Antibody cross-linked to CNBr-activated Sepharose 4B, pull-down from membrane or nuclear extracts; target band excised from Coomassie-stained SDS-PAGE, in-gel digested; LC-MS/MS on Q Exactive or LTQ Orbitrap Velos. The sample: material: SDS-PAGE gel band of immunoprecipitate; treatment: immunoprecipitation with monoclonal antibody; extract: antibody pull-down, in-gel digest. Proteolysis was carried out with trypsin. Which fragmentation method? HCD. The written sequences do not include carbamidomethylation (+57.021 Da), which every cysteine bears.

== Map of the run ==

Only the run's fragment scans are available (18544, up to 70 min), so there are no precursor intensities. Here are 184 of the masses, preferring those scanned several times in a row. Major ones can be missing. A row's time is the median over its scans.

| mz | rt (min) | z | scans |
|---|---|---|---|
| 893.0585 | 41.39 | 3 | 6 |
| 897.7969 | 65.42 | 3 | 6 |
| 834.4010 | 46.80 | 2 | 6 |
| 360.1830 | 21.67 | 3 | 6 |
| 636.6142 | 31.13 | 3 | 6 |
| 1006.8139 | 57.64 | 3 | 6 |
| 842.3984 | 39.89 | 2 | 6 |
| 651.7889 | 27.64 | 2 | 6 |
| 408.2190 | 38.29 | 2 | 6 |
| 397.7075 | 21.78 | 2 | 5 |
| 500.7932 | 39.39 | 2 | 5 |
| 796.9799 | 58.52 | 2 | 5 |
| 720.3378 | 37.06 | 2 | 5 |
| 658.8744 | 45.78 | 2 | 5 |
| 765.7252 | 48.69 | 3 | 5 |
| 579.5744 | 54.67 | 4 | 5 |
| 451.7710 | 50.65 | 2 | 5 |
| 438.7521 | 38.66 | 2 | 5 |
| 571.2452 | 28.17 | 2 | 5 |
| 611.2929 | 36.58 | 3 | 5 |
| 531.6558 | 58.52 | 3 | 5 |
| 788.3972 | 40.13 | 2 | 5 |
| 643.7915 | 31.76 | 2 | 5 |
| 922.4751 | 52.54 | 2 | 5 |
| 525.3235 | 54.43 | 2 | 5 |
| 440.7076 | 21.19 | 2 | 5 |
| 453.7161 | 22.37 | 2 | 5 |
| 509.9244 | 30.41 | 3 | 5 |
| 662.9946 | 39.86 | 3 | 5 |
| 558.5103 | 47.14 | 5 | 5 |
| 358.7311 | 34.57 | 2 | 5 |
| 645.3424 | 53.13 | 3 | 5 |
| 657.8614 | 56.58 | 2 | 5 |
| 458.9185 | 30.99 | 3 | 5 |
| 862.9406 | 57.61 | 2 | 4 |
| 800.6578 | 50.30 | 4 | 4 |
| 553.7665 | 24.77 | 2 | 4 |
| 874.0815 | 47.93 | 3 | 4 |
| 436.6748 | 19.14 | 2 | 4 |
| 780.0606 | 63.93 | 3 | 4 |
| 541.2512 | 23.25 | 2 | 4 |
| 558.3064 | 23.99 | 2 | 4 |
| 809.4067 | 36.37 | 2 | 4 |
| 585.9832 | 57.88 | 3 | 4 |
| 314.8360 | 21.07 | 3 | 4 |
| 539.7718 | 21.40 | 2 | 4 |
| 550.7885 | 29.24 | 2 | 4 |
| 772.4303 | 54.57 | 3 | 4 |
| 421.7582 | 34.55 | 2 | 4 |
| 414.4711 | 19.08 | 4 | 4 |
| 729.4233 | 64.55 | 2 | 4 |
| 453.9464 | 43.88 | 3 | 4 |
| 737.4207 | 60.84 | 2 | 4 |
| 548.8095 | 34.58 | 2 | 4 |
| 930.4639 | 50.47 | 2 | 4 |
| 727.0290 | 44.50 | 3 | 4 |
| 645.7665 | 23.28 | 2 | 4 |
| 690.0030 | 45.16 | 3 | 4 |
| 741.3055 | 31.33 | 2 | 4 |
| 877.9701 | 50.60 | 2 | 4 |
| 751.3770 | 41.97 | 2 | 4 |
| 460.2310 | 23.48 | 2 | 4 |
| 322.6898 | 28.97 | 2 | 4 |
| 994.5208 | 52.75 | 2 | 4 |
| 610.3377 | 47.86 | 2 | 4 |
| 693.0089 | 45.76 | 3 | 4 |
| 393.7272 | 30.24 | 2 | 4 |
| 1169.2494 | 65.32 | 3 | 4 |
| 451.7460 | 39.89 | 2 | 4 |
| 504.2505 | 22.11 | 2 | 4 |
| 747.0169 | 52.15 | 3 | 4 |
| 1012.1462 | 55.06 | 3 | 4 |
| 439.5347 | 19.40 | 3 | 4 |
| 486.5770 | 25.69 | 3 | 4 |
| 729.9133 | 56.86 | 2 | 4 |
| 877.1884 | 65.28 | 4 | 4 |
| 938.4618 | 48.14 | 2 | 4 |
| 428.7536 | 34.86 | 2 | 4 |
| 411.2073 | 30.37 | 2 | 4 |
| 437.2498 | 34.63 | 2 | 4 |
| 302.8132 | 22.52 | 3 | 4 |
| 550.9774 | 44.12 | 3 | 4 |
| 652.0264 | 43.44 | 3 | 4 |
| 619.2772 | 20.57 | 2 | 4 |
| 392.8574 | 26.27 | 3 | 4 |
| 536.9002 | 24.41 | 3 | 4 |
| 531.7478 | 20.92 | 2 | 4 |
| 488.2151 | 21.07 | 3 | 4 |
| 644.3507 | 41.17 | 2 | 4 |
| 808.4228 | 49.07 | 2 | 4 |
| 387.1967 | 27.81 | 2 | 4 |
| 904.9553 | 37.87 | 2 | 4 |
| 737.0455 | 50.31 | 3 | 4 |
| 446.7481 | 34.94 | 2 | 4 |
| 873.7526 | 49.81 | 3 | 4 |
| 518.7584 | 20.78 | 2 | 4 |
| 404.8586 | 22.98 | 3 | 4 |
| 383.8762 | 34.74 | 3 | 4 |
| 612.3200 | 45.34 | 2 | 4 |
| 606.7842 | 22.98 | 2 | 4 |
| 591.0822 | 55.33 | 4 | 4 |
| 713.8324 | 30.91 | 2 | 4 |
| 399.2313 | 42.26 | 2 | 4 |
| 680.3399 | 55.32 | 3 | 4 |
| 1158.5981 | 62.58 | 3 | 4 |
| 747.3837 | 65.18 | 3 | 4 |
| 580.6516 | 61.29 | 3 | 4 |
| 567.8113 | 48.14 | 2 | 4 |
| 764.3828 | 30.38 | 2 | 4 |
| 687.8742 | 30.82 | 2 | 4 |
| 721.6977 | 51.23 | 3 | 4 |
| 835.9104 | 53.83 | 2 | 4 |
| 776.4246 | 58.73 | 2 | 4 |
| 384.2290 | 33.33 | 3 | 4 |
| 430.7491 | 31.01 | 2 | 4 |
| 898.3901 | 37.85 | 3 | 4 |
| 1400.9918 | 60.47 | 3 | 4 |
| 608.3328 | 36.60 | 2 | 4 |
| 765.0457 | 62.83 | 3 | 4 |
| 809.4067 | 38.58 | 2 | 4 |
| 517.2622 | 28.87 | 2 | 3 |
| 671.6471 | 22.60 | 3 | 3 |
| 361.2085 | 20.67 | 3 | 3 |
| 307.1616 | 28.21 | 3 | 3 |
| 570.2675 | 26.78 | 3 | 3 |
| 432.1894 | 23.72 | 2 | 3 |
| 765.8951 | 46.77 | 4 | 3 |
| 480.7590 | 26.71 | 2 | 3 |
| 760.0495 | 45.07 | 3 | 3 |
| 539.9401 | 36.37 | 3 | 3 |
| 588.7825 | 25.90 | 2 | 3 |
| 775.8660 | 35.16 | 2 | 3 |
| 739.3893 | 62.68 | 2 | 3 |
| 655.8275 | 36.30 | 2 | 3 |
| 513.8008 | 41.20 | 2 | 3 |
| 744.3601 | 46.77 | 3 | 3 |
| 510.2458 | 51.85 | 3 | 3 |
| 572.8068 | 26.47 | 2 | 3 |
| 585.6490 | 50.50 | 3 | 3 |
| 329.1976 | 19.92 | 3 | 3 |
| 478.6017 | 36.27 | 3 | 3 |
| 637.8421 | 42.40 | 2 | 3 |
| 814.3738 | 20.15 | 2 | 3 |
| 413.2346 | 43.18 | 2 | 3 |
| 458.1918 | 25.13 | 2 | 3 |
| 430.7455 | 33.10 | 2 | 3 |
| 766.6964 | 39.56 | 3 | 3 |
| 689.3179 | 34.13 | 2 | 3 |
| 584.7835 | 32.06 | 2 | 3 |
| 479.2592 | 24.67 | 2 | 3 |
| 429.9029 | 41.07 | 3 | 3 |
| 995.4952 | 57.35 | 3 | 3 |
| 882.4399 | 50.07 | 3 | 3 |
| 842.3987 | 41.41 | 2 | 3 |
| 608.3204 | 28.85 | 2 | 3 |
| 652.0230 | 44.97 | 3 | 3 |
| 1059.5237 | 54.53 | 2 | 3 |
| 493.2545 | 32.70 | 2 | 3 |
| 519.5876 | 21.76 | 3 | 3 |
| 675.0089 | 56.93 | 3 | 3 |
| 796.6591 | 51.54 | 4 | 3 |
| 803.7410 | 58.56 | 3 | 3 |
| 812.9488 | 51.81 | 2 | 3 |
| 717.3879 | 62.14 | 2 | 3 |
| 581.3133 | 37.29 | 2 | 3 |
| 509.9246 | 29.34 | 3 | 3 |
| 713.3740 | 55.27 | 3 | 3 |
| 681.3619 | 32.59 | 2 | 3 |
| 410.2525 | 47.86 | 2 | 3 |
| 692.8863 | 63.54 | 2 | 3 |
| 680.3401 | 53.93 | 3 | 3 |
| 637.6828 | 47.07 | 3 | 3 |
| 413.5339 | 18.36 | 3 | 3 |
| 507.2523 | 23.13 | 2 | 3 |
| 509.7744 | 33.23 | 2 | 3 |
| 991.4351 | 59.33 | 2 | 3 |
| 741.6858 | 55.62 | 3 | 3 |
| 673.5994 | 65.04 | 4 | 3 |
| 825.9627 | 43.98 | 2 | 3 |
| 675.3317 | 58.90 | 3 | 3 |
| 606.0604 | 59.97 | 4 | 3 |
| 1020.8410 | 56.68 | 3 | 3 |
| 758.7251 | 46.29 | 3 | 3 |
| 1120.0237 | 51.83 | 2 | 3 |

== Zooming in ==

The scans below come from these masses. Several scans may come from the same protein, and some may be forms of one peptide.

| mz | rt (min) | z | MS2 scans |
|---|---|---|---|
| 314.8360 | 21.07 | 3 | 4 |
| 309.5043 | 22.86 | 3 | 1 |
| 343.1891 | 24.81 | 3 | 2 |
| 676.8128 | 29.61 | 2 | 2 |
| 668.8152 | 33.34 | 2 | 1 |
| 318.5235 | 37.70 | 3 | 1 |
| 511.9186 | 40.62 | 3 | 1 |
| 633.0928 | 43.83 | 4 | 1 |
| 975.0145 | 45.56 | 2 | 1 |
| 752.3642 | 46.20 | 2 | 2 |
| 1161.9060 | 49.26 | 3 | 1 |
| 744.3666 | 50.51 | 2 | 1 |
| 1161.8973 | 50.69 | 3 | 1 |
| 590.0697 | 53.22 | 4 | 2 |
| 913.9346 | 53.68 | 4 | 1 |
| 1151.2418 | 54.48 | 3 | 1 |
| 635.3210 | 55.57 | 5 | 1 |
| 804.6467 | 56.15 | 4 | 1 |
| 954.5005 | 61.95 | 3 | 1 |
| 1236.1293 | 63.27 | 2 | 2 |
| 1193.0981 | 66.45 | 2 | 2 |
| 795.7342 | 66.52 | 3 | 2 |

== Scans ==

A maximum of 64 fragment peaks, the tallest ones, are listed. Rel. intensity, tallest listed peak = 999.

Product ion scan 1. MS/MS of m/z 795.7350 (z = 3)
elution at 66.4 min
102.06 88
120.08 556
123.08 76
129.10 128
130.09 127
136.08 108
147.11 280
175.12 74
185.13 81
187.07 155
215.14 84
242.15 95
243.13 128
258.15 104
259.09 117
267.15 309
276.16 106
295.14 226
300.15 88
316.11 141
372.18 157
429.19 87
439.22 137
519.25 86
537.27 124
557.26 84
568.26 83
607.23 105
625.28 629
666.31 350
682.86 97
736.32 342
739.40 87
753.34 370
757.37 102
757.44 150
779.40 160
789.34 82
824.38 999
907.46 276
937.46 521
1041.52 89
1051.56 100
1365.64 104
Proposed sequence: FFLEEIQLGEELLAQGEYEK
Confidence: high, 99%
From: Mitochondrial import receptor subunit TOM20 homolog (TOMM20, Q15388, Homo sapiens)
Annotation: 147.11 is y1; 276.16 is y2; 439.22 is y3; 568.26 is y4; 625.28 is y5; 753.34 is y6; 824.38 is y7; 937.46 is y8; 295.14 is b2; 537.27 is b4; 666.31 is b5; 779.40 is b6; 907.46 is b7; 129.10 is y1-H2O; 130.09 is y1-NH3; 258.15 is y2-H2O; 736.32 is y6-NH3; 267.15 is a2; 185.13 is int. LA; 187.07 is int. GE; 215.14 is int. LE-CO; 242.15 is int. IQ; 243.13 is int. LE; 259.09 is int. EE; 300.15 is int. LGE; 316.11 is int. GEE; 372.18 is int. LEE; 102.06 is E immonium; 120.08 is F immonium; 136.08 is Y immonium

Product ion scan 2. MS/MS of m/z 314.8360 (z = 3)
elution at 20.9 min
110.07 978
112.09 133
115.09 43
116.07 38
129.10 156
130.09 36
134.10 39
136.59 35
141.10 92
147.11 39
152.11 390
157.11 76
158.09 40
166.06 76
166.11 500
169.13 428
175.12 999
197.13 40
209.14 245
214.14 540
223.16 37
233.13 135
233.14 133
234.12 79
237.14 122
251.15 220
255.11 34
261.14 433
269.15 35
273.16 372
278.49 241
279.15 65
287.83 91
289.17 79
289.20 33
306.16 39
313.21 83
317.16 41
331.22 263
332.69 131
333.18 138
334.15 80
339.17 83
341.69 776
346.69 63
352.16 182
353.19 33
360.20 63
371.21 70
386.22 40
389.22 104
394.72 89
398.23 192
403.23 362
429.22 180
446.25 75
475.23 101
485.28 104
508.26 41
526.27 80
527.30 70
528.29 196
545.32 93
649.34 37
Proposed sequence: M(+15.99)LHVDRR
Confidence: high, 99%
From: Cleavage and polyadenylation specificity factor subunit 1 (CPSF1, Q10570, Homo sapiens)
Annotation: 175.12 is y1; 331.22 is y2; 166.11 is y2++; 446.25 is y3; 545.32 is y4; 273.16 is y4++; 341.69 is y5++; 398.23 is y6++; 157.11 is y1-H2O; 158.09 is y1-NH3; 313.21 is y2-H2O; 429.22 is y3-NH3; 527.30 is y4-H2O; 528.29 is y4-NH3; 332.69 is y5-H2O++; 333.18 is y5-NH3++; 197.13 is b2-CH4SO; 233.13 is a2; 209.14 is int. HV-CO; 223.16 is int. LH-CO; 237.14 is int. HV; 251.15 is int. LH; 352.16 is int. HVD; 371.21 is int. VDR; 508.26 is int. HVDR; 110.07 is H immonium; 112.09 is R-NH3 immonium

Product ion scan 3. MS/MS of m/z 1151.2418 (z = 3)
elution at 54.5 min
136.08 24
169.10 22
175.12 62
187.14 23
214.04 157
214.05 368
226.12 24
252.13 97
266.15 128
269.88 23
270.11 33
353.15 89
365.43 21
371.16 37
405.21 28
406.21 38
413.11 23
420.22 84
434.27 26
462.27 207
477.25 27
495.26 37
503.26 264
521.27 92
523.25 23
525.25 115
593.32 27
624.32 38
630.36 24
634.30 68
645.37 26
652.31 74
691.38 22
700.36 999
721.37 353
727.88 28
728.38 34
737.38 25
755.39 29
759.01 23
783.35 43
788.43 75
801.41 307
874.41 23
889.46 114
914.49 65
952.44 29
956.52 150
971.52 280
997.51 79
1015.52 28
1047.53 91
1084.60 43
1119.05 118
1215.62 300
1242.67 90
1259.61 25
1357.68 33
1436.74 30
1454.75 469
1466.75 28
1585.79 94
Proposed sequence: GAMPPAPVPAGTPAPPGPATMMPDGTLGLTPPTTER
Confidence: high, 99%
From: Non-POU domain-containing octamer-binding protein (NONO, Q15233, Homo sapiens)
Annotation: 175.12 is y1; 405.21 is y3; 700.36 is y6; 801.41 is y7; 914.49 is y8; 971.52 is y9; 1084.60 is y10; 1242.67 is y12; 1357.68 is y13; 1454.75 is y14; 727.88 is y14++; 1585.79 is y15; 1119.05 is y22++; 525.25 is b6; 721.37 is b8; 889.46 is b10; 1047.53 is b12; 1215.62 is b14; 1466.75 is b17; 1436.74 is y14-H2O; 169.10 is int. PA; 226.12 is int. PAG; 252.13 is int. PPG; 266.15 is int. PPA; 270.11 is int. PDG; 371.16 is int. PDGT; 420.22 is int. PAPPG; 462.27 is int. PPAPV; 495.26 is int. PAGTPA; 521.27 is int. PPGPAT; 728.38 is y14++ 13C

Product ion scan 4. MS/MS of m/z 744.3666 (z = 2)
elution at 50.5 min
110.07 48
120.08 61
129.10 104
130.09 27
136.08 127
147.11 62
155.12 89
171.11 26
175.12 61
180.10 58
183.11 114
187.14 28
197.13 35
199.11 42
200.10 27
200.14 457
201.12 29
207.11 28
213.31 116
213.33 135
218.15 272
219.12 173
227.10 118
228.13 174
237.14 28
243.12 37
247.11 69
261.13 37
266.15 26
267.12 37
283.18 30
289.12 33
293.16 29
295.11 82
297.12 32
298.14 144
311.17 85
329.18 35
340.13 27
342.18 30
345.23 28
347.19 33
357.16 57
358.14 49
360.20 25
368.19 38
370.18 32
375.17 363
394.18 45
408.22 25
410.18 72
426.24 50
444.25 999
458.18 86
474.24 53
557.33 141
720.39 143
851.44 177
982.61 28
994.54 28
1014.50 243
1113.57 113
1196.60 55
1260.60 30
Proposed sequence: NLM(+15.99)VYMYLPEAK
Confidence: high, 99%
From: Cleavage and polyadenylation specificity factor subunit 1 (CPSF1, Q10570, Homo sapiens)
Annotation: 147.11 is y1; 218.15 is y2; 347.19 is y3; 444.25 is y4; 557.33 is y5; 720.39 is y6; 851.44 is y7; 1014.50 is y8; 1113.57 is y9; 1260.60 is y10; 228.13 is b2; 375.17 is b3; 474.24 is b4; 129.10 is y1-H2O; 130.09 is y1-NH3; 201.12 is y2-NH3; 329.18 is y3-H2O; 426.24 is y4-H2O; 1196.60 is y10-CH4SO; 311.17 is b3-CH4SO; 357.16 is b3-H2O; 358.14 is b3-NH3; 200.14 is a2; 199.11 is int. PE-CO; 219.12 is int. M(+15.99)V-CO; 227.10 is int. PE; 247.11 is int. M(+15.99)V; 261.13 is int. LM(+15.99); 267.12 is int. YM-CO; 295.11 is int. YM; 298.14 is int. PEA; 360.20 is int. LM(+15.99)V; 394.18 is int. VYM; 410.18 is int. M(+15.99)VY; 458.18 is int. YMY; 136.08 is Y immonium

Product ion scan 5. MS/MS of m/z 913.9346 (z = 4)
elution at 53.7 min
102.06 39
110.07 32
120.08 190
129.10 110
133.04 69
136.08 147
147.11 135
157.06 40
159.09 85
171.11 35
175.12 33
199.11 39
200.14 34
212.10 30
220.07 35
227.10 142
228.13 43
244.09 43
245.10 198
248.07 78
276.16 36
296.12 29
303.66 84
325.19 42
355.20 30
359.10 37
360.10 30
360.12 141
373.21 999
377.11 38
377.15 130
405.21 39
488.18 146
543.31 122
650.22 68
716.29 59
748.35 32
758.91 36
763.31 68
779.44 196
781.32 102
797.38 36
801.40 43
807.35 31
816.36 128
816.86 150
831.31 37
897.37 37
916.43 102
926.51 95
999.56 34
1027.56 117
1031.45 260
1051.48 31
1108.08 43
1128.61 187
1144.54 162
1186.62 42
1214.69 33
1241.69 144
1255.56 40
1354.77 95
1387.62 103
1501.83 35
Proposed sequence: CSEGSFLLTTFPRPVTVEPM(+15.99)DQLDDEEGLPEK
Confidence: fairly high, 90%
From: Non-POU domain-containing octamer-binding protein (NONO, Q15233, Homo sapiens)
Annotation: 147.11 is y1; 276.16 is y2; 373.21 is y3; 543.31 is y5; 801.40 is y7; 916.43 is y8; 1031.45 is y9; 1144.54 is y10; 1387.62 is y12; 816.36 is y14++; 248.07 is b2; 377.11 is b3; 781.32 is b7; 129.10 is y1-H2O; 355.20 is y3-H2O; 1255.56 is y11-NH3; 807.35 is y14-H2O++; 359.10 is b3-H2O; 650.22 is b6-H2O; 763.31 is b7-H2O; 133.04 is a1; 220.07 is a2; 171.11 is int. GL; 199.11 is int. EP-CO; 227.10 is int. EP; 244.09 is int. DQ; 245.10 is int. PM(+15.99); 360.10 is int. DDE; 360.12 is int. PM(+15.99)D; 405.21 is int. GSFL; 488.18 is int. PM(+15.99)DQ; 716.29 is int. PM(+15.99)DQLD; 102.06 is E immonium; 120.08 is F immonium; 816.86 is y14++ 13C

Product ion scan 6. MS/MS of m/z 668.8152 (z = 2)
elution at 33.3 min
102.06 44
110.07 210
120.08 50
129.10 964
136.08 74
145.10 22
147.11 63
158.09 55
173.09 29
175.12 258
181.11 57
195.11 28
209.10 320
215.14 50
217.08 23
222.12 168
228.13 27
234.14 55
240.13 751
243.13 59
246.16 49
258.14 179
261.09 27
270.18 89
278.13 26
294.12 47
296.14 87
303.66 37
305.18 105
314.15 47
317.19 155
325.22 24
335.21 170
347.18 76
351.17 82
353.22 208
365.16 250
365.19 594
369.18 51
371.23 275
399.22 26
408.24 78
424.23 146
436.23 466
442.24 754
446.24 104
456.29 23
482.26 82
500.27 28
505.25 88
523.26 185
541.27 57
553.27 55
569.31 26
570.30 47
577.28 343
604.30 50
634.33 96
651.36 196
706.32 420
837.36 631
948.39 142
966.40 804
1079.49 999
Proposed sequence: EKLEMEMEAAR
Confidence: high, 99%
From: Non-POU domain-containing octamer-binding protein (NONO, Q15233, Homo sapiens)
Annotation: 175.12 is y1; 246.16 is y2; 317.19 is y3; 446.24 is y4; 577.28 is y5; 706.32 is y6; 837.36 is y7; 966.40 is y8; 1079.49 is y9; 604.30 is y10++; 258.14 is b2; 371.23 is b3; 500.27 is b4; 158.09 is y1-NH3; 948.39 is y8-H2O; 240.13 is b2-H2O; 353.22 is b3-H2O; 482.26 is b4-H2O; 102.06 is a1; 215.14 is int. LE-CO; 243.13 is int. LE; 261.09 is int. EM

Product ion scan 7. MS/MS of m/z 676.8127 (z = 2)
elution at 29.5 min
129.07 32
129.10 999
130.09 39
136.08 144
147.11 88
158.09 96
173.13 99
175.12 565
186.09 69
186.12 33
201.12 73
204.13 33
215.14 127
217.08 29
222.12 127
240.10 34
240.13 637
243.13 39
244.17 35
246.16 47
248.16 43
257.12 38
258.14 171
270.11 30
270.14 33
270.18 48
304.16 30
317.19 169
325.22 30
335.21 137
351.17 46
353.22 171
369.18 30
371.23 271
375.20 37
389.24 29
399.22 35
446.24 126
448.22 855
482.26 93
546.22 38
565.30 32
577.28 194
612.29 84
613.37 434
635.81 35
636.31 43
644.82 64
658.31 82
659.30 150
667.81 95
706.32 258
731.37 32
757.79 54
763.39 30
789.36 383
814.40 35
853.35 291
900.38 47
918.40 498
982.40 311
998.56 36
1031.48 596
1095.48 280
Against scan 6, the neutral mass is about 15.99 Da heavier. The peaks in common include that scan's b2, b3, y1, y2, y3, y4, y5 and y6. Shifted by that mass, divided by the ion's charge: scan 6's y7 to 853.35, y8 to 982.40, y9 to 1095.48, y10++ to 612.29.
Proposed sequence: EKLEM(+15.99)EMEAAR
Confidence: high, 99%
From: Non-POU domain-containing octamer-binding protein (NONO, Q15233, Homo sapiens)
Annotation: 175.12 is y1; 246.16 is y2; 317.19 is y3; 446.24 is y4; 577.28 is y5; 706.32 is y6; 853.35 is y7; 982.40 is y8; 1095.48 is y9; 612.29 is y10++; 258.14 is b2; 371.23 is b3; 158.09 is y1-NH3; 789.36 is y7-CH4SO; 918.40 is y8-CH4SO; 1031.48 is y9-CH4SO; 240.13 is b2-H2O; 353.22 is b3-H2O; 482.26 is b4-H2O; 644.82 is p-CH4SO++; 667.81 is p-H2O++

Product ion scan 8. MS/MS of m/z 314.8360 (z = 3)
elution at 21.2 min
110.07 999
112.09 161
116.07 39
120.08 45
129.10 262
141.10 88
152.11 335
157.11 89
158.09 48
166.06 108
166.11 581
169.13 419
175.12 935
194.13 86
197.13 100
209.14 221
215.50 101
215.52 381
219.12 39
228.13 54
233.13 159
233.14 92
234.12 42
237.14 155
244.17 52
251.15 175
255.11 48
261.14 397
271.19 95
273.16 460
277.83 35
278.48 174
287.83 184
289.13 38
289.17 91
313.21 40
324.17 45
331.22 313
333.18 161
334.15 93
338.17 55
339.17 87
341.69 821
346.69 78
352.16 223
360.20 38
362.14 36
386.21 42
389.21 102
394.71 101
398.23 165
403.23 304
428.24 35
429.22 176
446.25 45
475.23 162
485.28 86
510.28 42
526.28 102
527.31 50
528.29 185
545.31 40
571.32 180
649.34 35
Same precursor as scan 2 and at about the same time. Recurring here: that scan's y1, y2, y2++, y3, y4, y4++, y5++ and y6++.
Proposed sequence: M(+15.99)LHVDRR
Confidence: high, 99%
From: Cleavage and polyadenylation specificity factor subunit 1 (CPSF1, Q10570, Homo sapiens)
Annotation: 175.12 is y1; 331.22 is y2; 166.11 is y2++; 446.25 is y3; 545.31 is y4; 273.16 is y4++; 341.69 is y5++; 228.13 is y5+++; 398.23 is y6++; 157.11 is y1-H2O; 158.09 is y1-NH3; 313.21 is y2-H2O; 428.24 is y3-H2O; 429.22 is y3-NH3; 527.31 is y4-H2O; 528.29 is y4-NH3; 333.18 is y5-NH3++; 197.13 is b2-CH4SO; 233.13 is a2; 209.14 is int. HV-CO; 237.14 is int. HV; 251.15 is int. LH; 352.16 is int. HVD; 110.07 is H immonium; 112.09 is R-NH3 immonium

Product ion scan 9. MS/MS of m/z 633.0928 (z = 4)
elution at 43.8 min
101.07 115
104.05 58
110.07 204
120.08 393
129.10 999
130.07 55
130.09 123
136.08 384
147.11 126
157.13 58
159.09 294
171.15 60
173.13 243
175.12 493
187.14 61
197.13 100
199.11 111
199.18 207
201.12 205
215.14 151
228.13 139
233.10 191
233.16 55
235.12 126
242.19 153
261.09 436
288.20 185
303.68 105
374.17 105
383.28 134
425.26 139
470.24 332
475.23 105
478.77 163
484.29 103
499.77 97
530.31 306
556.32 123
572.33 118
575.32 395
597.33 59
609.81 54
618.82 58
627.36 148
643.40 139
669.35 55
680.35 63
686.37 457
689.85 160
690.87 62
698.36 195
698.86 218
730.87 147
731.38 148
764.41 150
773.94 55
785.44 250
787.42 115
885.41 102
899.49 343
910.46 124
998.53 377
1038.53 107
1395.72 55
Proposed sequence: RLLM(+15.99)LQNALTTM(+15.99)LPHHAGLNPR
Confidence: high, 99%
From: Cleavage and polyadenylation specificity factor subunit 1 (CPSF1, Q10570, Homo sapiens)
Annotation: 175.12 is y1; 556.32 is y5; 627.36 is y6; 764.41 is y7; 998.53 is y9; 499.77 is y9++; 680.35 is y12++; 730.87 is y13++; 787.42 is y14++; 383.28 is b3; 530.31 is b4; 643.40 is b5; 478.77 is b8++; 101.07 is Q immonium; 104.05 is M immonium; 110.07 is H immonium; 731.38 is y13++ 13C

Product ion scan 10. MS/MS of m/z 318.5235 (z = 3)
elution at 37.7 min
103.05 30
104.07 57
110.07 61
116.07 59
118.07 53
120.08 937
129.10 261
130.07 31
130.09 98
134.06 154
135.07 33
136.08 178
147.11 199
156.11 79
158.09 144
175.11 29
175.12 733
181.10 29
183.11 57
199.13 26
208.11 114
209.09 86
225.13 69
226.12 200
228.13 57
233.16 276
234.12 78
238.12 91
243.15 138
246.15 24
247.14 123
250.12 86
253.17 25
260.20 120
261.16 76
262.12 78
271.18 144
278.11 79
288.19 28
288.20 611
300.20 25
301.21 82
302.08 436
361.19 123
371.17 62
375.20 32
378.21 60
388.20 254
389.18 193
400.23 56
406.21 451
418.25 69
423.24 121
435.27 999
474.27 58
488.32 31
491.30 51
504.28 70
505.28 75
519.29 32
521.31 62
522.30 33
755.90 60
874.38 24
Proposed sequence: KNYIFLR
Confidence: high, 99%
From: mRNA export factor RAE1 (RAE1, P78406, Homo sapiens)
Annotation: 175.12 is y1; 288.20 is y2; 435.27 is y3; 243.15 is b2; 406.21 is b3; 519.29 is b4; 158.09 is y1-NH3; 271.18 is y2-NH3; 418.25 is y3-NH3; 225.13 is b2-H2O; 226.12 is b2-NH3; 388.20 is b3-H2O; 389.18 is b3-NH3; 378.21 is a3; 491.30 is a4; 233.16 is int. IF-CO; 250.12 is int. NY-CO; 261.16 is int. IF; 278.11 is int. NY; 120.08 is F immonium; 136.08 is Y immonium

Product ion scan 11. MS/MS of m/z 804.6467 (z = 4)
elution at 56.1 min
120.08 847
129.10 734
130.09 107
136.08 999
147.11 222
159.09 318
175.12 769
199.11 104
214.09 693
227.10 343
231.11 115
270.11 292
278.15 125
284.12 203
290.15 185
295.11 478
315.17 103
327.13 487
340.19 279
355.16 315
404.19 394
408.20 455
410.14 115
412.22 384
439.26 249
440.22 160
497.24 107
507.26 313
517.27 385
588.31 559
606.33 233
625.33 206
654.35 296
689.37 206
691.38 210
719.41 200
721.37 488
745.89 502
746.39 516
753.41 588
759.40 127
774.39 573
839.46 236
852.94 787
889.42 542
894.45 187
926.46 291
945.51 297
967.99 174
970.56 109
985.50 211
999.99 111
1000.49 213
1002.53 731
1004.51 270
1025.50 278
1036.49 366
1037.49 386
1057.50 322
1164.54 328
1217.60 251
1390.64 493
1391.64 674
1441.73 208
Proposed sequence: DAKPLEVYSVDFM(+15.99)VDNAQLGFLVSDRDR
Confidence: fairly high, 90%
From: Cleavage and polyadenylation specificity factor subunit 1 (CPSF1, Q10570, Homo sapiens)
Annotation: 175.12 is y1; 290.15 is y2; 745.89 is y13++; 852.94 is y15++; 926.46 is y16++; 999.99 is y17++; 1057.50 is y18++; 315.17 is b3; 412.22 is b4; 654.35 is b6; 753.41 is b7; 1217.60 is b11; 894.45 is y16-CH4SO++; 967.99 is y17-CH4SO++; 1025.50 is y18-CH4SO++; 985.50 is b9-H2O; 340.19 is int. PLE; 410.14 is int. DFM(+15.99); 439.26 is int. PLEV; 120.08 is F immonium; 136.08 is Y immonium; 746.39 is y13++ 13C; 1000.49 is y17++ 13C

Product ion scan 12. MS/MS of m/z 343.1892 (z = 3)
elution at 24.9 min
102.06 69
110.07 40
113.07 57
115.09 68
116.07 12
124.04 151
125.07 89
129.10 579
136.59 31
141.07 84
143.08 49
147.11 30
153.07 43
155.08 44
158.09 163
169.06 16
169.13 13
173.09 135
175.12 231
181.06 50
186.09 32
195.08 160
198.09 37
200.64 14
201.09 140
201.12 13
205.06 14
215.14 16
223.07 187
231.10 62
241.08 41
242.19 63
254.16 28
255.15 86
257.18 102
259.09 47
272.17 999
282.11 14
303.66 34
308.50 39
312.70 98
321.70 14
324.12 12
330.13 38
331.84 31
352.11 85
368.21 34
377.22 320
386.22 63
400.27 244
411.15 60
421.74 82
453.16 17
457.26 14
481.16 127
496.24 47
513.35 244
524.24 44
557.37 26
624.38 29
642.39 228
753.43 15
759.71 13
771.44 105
Proposed sequence: NAAEELKPR
Confidence: high, 99%
From: mRNA export factor RAE1 (RAE1, P78406, Homo sapiens)
Annotation: 175.12 is y1; 272.17 is y2; 136.59 is y2++; 400.27 is y3; 200.64 is y3++; 513.35 is y4; 257.18 is y4++; 642.39 is y5; 321.70 is y5++; 771.44 is y6; 386.22 is y6++; 421.74 is y7++; 457.26 is y8++; 186.09 is b2; 254.16 is y2-H2O; 255.15 is y2-NH3; 624.38 is y5-H2O; 312.70 is y5-H2O++; 753.43 is y6-H2O; 377.22 is y6-H2O++; 169.06 is b2-NH3; 158.09 is a2; 115.09 is int. AA-CO; 143.08 is int. AA; 173.09 is int. AE-CO; 201.09 is int. AE; 231.10 is int. EE-CO; 241.08 is int. EE-H2O; 242.19 is int. LK; 259.09 is int. EE; 330.13 is int. AEE; 102.06 is E immonium

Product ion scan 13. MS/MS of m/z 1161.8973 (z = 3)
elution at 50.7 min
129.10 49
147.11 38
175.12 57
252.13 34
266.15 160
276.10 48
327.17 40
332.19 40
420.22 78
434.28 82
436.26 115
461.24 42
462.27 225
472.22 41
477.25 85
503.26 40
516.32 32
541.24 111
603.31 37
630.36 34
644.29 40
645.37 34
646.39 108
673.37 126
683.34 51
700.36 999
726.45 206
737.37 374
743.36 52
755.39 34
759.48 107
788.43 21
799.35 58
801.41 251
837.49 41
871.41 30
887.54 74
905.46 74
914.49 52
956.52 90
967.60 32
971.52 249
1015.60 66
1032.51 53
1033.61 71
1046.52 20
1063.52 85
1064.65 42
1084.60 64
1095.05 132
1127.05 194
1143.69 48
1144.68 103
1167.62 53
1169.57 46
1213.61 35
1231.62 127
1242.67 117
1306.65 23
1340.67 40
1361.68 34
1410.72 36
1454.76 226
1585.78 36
Relative to scan 3, this peptide measures about 31.97 Da heavier. The peaks in common include scan 3's y6, y7, y8, y9, y10, y12, y14 and y15.
Proposed sequence: GAM(+15.99)PPAPVPAGTPAPPGPATM(+15.99)MPDGTLGLTPPTTER
Confidence: medium, 75%
Runners-up: GAM(+15.99)PPAPVPAGTPAPPGPATMM(+15.99)PDGTLGLTPPTTER [very low, 15%]
From: Non-POU domain-containing octamer-binding protein (NONO, Q15233, Homo sapiens)
Annotation, taking the likeliest candidate: 175.12 is y1; 603.31 is y5; 700.36 is y6; 801.41 is y7; 914.49 is y8; 971.52 is y9; 1084.60 is y10; 1242.67 is y12; 1454.76 is y14; 1585.78 is y15; 1127.05 is y22++; 276.10 is b3; 541.24 is b6; 737.37 is b8; 905.46 is b10; 1063.52 is b12; 1231.62 is b14; 683.34 is y6-NH3; 1340.67 is y13-NH3; 1095.05 is y22-CH4SO++; 477.25 is b6-CH4SO; 673.37 is b8-CH4SO; 1167.62 is b14-CH4SO; 1213.61 is b14-H2O; 252.13 is int. PPG; 266.15 is int. PPA; 327.17 is int. PAGT; 420.22 is int. PAPPG; 462.27 is int. PPAPV

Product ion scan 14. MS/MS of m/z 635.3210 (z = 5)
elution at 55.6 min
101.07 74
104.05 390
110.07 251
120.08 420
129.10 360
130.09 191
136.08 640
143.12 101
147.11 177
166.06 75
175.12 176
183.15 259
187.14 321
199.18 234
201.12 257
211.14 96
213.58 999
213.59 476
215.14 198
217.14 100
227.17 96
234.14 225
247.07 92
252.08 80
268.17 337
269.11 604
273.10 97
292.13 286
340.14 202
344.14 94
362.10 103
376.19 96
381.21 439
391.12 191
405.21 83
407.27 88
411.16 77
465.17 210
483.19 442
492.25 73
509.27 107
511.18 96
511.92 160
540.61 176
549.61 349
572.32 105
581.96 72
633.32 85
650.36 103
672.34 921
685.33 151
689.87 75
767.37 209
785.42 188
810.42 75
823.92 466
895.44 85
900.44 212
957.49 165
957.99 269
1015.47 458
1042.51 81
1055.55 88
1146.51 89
Proposed sequence: MHAAYIRPGGVHQDLPLGLMDDIYQFSK
Confidence: high, 99%
From: NADH dehydrogenase [ubiquinone] iron-sulfur protein 2, mitochondrial (NDUFS2, O75306, Homo sapiens)
Annotation: 147.11 is y1; 234.14 is y2; 381.21 is y3; 509.27 is y4; 672.34 is y5; 785.42 is y6; 900.44 is y7; 1015.47 is y8; 1146.51 is y9; 269.11 is b2; 340.14 is b3; 767.37 is b14++; 511.92 is b14+++; 823.92 is b15++; 549.61 is b15+++; 581.96 is b16+++; 957.49 is b18++; 129.10 is y1-H2O; 130.09 is y1-NH3; 492.25 is y4-NH3; 183.15 is int. LP-CO; 211.14 is int. LP; 247.07 is int. MD; 268.17 is int. PLG; 292.13 is int. YQ; 344.14 is int. DDI; 362.10 is int. MDD; 405.21 is int. IYQ; 101.07 is Q immonium; 104.05 is M immonium; 110.07 is H immonium; 120.08 is F immonium; 136.08 is Y immonium; 957.99 is b18++ 13C

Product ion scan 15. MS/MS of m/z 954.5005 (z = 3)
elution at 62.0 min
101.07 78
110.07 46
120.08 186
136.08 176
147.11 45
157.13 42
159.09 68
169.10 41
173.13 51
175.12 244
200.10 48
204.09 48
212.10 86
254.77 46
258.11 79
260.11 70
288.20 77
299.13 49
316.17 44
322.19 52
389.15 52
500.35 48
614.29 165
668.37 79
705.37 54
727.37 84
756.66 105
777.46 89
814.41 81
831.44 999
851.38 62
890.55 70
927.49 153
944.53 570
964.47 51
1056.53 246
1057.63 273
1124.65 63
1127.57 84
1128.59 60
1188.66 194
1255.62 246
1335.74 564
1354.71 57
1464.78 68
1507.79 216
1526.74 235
Proposed sequence: RLDNDISLEAQVGDPNSFLNYLVLR
Confidence: high, 99%
From: [Pyruvate dehydrogenase [acetyl-transferring]]-phosphatase 1, mitochondrial (PDP1, Q9P0J1, Homo sapiens)
Annotation: 175.12 is y1; 288.20 is y2; 500.35 is y4; 777.46 is y6; 890.55 is y7; 1124.65 is y9; 1335.74 is y11; 668.37 is y11++; 1507.79 is y13; 614.29 is b5; 727.37 is b6; 814.41 is b7; 927.49 is b8; 1056.53 is b9; 1127.57 is b10; 1255.62 is b11; 1354.71 is b12; 1526.74 is b14; 299.13 is b5-NH3++; 200.10 is int. AQ; 212.10 is int. PN; 101.07 is Q immonium; 120.08 is F immonium; 136.08 is Y immonium
Apparently also in the isolation window: LAMQEFMILPVGAANFR, 2+, precursor 954.50. Ions: 316.17 is b3; 322.19 is y2; 831.44 is y8; 851.38 is b7; 944.53 is y9; 1188.66 is y11

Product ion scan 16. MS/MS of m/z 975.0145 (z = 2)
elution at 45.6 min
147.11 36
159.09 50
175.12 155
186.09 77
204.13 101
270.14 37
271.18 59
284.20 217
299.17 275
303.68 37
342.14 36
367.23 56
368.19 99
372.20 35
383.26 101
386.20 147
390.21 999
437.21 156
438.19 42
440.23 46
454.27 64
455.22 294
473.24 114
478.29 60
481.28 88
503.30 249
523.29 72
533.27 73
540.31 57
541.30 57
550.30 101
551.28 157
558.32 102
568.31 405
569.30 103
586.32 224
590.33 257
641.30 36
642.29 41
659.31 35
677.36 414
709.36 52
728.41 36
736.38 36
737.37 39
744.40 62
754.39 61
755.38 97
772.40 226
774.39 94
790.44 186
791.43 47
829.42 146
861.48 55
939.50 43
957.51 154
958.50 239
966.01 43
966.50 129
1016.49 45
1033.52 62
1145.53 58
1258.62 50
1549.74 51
Proposed sequence: GLIVYQLENQPSEFRR
Confidence: fairly high, 90%
From: mRNA export factor RAE1 (RAE1, P78406, Homo sapiens)
Annotation: 175.12 is y1; 478.29 is y3; 1033.52 is y8; 284.20 is b3; 383.26 is b4; 774.39 is y6-NH3; 1016.49 is y8-NH3; 1145.53 is y9-NH3; 1258.62 is y10-NH3; 1549.74 is y12-NH3; 966.01 is p-H2O++; 966.50 is p-NH3++

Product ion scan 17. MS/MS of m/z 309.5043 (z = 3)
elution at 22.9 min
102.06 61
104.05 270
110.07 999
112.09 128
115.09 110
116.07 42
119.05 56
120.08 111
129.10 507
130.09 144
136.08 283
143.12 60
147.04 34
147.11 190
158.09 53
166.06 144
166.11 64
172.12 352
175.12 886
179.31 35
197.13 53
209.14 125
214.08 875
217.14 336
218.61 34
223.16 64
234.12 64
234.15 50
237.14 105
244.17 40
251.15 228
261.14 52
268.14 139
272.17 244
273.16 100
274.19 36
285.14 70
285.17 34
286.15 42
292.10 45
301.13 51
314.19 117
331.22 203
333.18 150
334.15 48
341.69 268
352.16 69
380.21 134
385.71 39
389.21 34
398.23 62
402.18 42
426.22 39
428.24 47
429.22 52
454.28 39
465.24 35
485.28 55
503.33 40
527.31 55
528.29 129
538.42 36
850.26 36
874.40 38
Relative to scan 2, the neutral mass is about 16.00 Da lighter. Shared peaks include that scan's y1, y2, y2++, y4++, y5++ and y6++.
Proposed sequence: MLHVDRR
Confidence: high, 98%
From: Cleavage and polyadenylation specificity factor subunit 1 (CPSF1, Q10570, Homo sapiens)
Annotation: 175.12 is y1; 331.22 is y2; 166.11 is y2++; 273.16 is y4++; 341.69 is y5++; 398.23 is y6++; 158.09 is y1-NH3; 314.19 is y2-NH3; 428.24 is y3-H2O; 429.22 is y3-NH3; 527.31 is y4-H2O; 528.29 is y4-NH3; 333.18 is y5-NH3++; 217.14 is a2; 209.14 is int. HV-CO; 223.16 is int. LH-CO; 237.14 is int. HV; 251.15 is int. LH; 352.16 is int. HVD; 465.24 is int. LHVD; 104.05 is M immonium; 110.07 is H immonium; 112.09 is R-NH3 immonium

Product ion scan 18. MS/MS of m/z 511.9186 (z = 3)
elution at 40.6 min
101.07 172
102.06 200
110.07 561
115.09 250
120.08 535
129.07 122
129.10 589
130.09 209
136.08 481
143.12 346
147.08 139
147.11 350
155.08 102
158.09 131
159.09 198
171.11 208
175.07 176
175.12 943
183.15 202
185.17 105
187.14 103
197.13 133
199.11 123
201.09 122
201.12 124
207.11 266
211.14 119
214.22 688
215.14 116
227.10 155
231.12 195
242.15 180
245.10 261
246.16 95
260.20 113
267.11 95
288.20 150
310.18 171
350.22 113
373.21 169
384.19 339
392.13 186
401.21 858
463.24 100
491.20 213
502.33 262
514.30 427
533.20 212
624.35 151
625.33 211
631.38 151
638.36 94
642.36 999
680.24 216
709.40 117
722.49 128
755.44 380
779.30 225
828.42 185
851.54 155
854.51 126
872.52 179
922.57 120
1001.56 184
Proposed sequence: SSNPM(+15.99)M(+15.99)VLQLPER
Confidence: high, 99%
From: mRNA export factor RAE1 (RAE1, P78406, Homo sapiens)
Annotation: 175.12 is y1; 401.21 is y3; 514.30 is y4; 642.36 is y5; 755.44 is y6; 854.51 is y7; 175.07 is b2; 533.20 is b5; 680.24 is b6; 779.30 is b7; 158.09 is y1-NH3; 384.19 is y3-NH3; 624.35 is y5-H2O; 625.33 is y5-NH3; 147.08 is a2; 392.13 is int. PM(+15.99)M(+15.99); 491.20 is int. PM(+15.99)M(+15.99)V; 101.07 is Q immonium; 102.06 is E immonium

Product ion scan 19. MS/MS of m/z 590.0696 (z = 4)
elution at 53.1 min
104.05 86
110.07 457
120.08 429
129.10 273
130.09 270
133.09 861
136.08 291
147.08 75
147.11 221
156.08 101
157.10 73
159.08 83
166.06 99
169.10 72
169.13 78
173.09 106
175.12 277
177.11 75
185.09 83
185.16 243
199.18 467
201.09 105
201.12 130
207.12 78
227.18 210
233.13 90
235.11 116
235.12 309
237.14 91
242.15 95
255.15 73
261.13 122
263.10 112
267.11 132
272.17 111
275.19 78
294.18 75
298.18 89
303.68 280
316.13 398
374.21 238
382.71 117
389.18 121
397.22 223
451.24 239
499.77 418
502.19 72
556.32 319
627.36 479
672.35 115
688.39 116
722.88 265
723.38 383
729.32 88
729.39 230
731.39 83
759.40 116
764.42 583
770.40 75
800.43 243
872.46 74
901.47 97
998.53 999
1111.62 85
Against scan 9, the neutral mass is about 172.09 Da lighter. Recurring here: that scan's y1, y5, y6, y7, y9 and y9++.
Proposed sequence: LLM(+15.99)LQNALTTMLPHHAGLNPR
Confidence: high, 99%
From: Cleavage and polyadenylation specificity factor subunit 1 (CPSF1, Q10570, Homo sapiens)
Annotation: 175.12 is y1; 272.17 is y2; 556.32 is y5; 627.36 is y6; 764.42 is y7; 382.71 is y7++; 901.47 is y8; 451.24 is y8++; 998.53 is y9; 499.77 is y9++; 1111.62 is y10; 672.35 is y12++; 722.88 is y13++; 227.18 is b2; 374.21 is b3; 729.39 is b6; 800.43 is b7; 255.15 is y2-NH3; 199.18 is a2; 207.12 is int. PH-CO; 233.13 is int. LM(+15.99)-CO; 235.12 is int. PH; 242.15 is int. LQ; 261.13 is int. LM(+15.99); 389.18 is int. M(+15.99)LQ; 104.05 is M immonium; 110.07 is H immonium; 723.38 is y13++ 13C

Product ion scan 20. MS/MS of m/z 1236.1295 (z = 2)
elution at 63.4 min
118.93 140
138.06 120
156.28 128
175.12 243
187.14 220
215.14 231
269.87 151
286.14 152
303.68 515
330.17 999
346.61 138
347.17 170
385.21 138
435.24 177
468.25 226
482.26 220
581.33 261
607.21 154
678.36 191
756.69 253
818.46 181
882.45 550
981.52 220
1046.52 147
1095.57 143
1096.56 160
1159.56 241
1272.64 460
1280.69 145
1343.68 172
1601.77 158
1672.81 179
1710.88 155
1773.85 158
Proposed sequence: TIDIGVVTAEEALNYGFSGVM(+15.99)LR
Confidence: high, 99%
From: NADH dehydrogenase [ubiquinone] iron-sulfur protein 2, mitochondrial (NDUFS2, O75306, Homo sapiens)
Annotation: 175.12 is y1; 435.24 is y3; 678.36 is y6; 882.45 is y8; 1159.56 is y10; 1272.64 is y11; 1343.68 is y12; 1601.77 is y14; 1672.81 is y15; 1773.85 is y16; 215.14 is b2; 330.17 is b3; 1095.57 is y10-CH4SO; 482.26 is b5-H2O; 581.33 is b6-H2O; 981.52 is b10-H2O; 187.14 is a2; 286.14 is int. DIG; 385.21 is int. DIGV

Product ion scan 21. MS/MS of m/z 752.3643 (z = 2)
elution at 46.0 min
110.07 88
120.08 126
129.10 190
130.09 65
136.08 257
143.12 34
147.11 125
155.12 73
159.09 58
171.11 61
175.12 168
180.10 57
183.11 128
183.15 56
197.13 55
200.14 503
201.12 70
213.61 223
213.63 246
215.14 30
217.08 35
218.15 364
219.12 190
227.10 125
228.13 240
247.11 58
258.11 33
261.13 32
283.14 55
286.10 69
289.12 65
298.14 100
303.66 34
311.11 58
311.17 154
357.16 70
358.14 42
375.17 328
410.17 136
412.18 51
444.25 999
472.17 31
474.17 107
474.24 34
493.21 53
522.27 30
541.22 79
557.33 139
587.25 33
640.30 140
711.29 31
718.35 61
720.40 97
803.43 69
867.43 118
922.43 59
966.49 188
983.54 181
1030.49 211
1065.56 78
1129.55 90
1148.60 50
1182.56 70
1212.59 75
Compared with scan 4, this peptide measures about 16.00 Da heavier. Shared peaks include scan 4's b2, b3, b4, y1, y2, y4, y5 and y6. Moved by the same mass: scan 4's y7 to 867.43, y8 to 1030.49, y9 to 1129.55.
Proposed sequence: NLM(+15.99)VYM(+15.99)YLPEAK
Confidence: high, 99%
From: Cleavage and polyadenylation specificity factor subunit 1 (CPSF1, Q10570, Homo sapiens)
Annotation: 147.11 is y1; 218.15 is y2; 444.25 is y4; 557.33 is y5; 720.40 is y6; 867.43 is y7; 1030.49 is y8; 1129.55 is y9; 228.13 is b2; 375.17 is b3; 474.24 is b4; 129.10 is y1-H2O; 130.09 is y1-NH3; 201.12 is y2-NH3; 803.43 is y7-CH4SO; 966.49 is y8-CH4SO; 1065.56 is y9-CH4SO; 1212.59 is y10-CH4SO; 311.17 is b3-CH4SO; 357.16 is b3-H2O; 358.14 is b3-NH3; 200.14 is a2; 219.12 is int. M(+15.99)V-CO; 227.10 is int. PE; 247.11 is int. M(+15.99)V; 261.13 is int. LM(+15.99); 298.14 is int. PEA; 311.11 is int. YM(+15.99); 410.17 is int. M(+15.99)VY; 474.17 is int. YM(+15.99)Y; 587.25 is int. YM(+15.99)YL; 136.08 is Y immonium

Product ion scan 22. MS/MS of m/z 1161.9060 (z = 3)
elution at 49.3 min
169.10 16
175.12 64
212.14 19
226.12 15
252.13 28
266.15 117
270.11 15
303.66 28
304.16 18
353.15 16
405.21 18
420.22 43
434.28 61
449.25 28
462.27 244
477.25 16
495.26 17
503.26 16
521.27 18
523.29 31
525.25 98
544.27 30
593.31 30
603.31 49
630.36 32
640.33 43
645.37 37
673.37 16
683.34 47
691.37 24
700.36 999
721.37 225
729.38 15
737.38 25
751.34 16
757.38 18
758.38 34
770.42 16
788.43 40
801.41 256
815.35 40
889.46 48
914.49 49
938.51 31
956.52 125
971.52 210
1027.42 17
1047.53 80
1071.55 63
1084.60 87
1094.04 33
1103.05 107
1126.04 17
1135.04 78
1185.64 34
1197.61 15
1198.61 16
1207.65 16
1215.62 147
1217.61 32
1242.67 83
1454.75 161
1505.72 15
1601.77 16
Against scan 3, this peptide measures about 31.99 Da heavier. Shared peaks include scan 3's y3, y6, y7, y8, y9, y10, y12 and y14. Shifted by that mass, divided by the ion's charge: scan 3's y22++ to 1135.04.
Proposed sequence: GAMPPAPVPAGTPAPPGPATM(+15.99)M(+15.99)PDGTLGLTPPTTER
Confidence: high, 99%
From: Non-POU domain-containing octamer-binding protein (NONO, Q15233, Homo sapiens)
Annotation: 175.12 is y1; 304.16 is y2; 405.21 is y3; 603.31 is y5; 700.36 is y6; 801.41 is y7; 914.49 is y8; 971.52 is y9; 1084.60 is y10; 1185.64 is y11; 1242.67 is y12; 1454.75 is y14; 1601.77 is y15; 1135.04 is y22++; 525.25 is b6; 721.37 is b8; 889.46 is b10; 1047.53 is b12; 1215.62 is b14; 683.34 is y6-NH3; 1103.05 is y22-CH4SO++; 1126.04 is y22-H2O++; 1197.61 is b14-H2O; 169.10 is int. PA; 226.12 is int. PAG; 252.13 is int. PPG; 266.15 is int. PPA; 270.11 is int. PDG; 420.22 is int. PAPPG; 462.27 is int. PPAPV; 495.26 is int. PAGTPA; 521.27 is int. PPGPAT; 523.29 is int. PVPAGT; 1198.61 is b14-H2O 13C

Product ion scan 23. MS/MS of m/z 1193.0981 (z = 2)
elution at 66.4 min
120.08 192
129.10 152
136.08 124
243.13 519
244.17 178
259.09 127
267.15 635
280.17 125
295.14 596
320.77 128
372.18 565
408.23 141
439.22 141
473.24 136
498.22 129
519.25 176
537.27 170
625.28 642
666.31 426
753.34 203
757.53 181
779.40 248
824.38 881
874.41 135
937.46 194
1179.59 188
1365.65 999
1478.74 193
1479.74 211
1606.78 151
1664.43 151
The same neutral mass as scan 1, in a different charge state and at about the same time. Recurring here: that scan's b4, b5, b6, y3, y5, y6, y7 and y8.
Proposed sequence: FFLEEIQLGEELLAQGEYEK
Confidence: high, 99%
From: Mitochondrial import receptor subunit TOM20 homolog (TOMM20, Q15388, Homo sapiens)
Annotation: 439.22 is y3; 625.28 is y5; 753.34 is y6; 824.38 is y7; 937.46 is y8; 1179.59 is y10; 1365.65 is y12; 1478.74 is y13; 295.14 is b2; 408.23 is b3; 537.27 is b4; 666.31 is b5; 779.40 is b6; 129.10 is y1-H2O; 267.15 is a2; 243.13 is int. LE; 259.09 is int. EE; 372.18 is int. LEE; 519.25 is int. FLEE; 120.08 is F immonium; 136.08 is Y immonium; 1479.74 is y13 13C

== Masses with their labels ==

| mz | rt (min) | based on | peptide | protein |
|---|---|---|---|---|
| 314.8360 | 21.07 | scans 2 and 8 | M(+15.99)LHVDRR | CPSF1 |
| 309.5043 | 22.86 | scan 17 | MLHVDRR | CPSF1 |
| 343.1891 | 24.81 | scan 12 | NAAEELKPR | RAE1 |
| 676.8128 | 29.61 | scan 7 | EKLEM(+15.99)EMEAAR | NONO |
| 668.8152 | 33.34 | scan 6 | EKLEMEMEAAR | NONO |
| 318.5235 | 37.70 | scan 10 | KNYIFLR | RAE1 |
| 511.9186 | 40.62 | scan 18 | SSNPM(+15.99)M(+15.99)VLQLPER | RAE1 |
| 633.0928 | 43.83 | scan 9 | RLLM(+15.99)LQNALTTM(+15.99)LPHHAGLNPR | CPSF1 |
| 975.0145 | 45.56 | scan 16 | GLIVYQLENQPSEFRR | RAE1 |
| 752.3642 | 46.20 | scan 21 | NLM(+15.99)VYM(+15.99)YLPEAK | CPSF1 |
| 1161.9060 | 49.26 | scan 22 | GAMPPAPVPAGTPAPPGPATM(+15.99)M(+15.99)PDGTLGLTPPTTER | NONO |
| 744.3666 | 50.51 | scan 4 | NLM(+15.99)VYMYLPEAK | CPSF1 |
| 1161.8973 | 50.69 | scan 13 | GAM(+15.99)PPAPVPAGTPAPPGPATM(+15.99)MPDGTLGLTPPTTER (site uncertain) | NONO |
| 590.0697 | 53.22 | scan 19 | LLM(+15.99)LQNALTTMLPHHAGLNPR | CPSF1 |
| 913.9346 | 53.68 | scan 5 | CSEGSFLLTTFPRPVTVEPM(+15.99)DQLDDEEGLPEK | NONO |
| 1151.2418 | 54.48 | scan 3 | GAMPPAPVPAGTPAPPGPATMMPDGTLGLTPPTTER | NONO |
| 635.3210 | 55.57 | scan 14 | MHAAYIRPGGVHQDLPLGLMDDIYQFSK | NDUFS2 |
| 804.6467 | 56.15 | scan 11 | DAKPLEVYSVDFM(+15.99)VDNAQLGFLVSDRDR | CPSF1 |
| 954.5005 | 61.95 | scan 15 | RLDNDISLEAQVGDPNSFLNYLVLR | PDP1 |
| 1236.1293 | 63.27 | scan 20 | TIDIGVVTAEEALNYGFSGVM(+15.99)LR | NDUFS2 |
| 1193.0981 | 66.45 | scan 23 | FFLEEIQLGEELLAQGEYEK | TOMM20 |
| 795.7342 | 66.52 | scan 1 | FFLEEIQLGEELLAQGEYEK | TOMM20 |

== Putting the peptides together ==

- Scans 2, 4, 8, 9, 11, 17, 19 and 21: 5 peptides of Cleavage and polyadenylation specificity factor subunit 1 (CPSF1, Q10570, Homo sapiens). These scans cover residues 1249-1288, 1358-1379 and 1383-1389 of its 1443 residues.
- Scans 3, 5, 6, 7, 13 and 22: 3 peptides of Non-POU domain-containing octamer-binding protein (NONO, Q15233, Homo sapiens). These scans cover residues 208-239, 294-304 and 399-434 of its 471 residues.
- Scans 10, 12, 16 and 18: 4 peptides of mRNA export factor RAE1 (RAE1, P78406, Homo sapiens). These scans cover residues 160-172, 191-206 and 350-365 of its 368 residues.
- Scans 14 and 20: 2 peptides of NADH dehydrogenase [ubiquinone] iron-sulfur protein 2, mitochondrial (NDUFS2, O75306, Homo sapiens). These scans cover residues 222-249 and 272-294 of its 463 residues.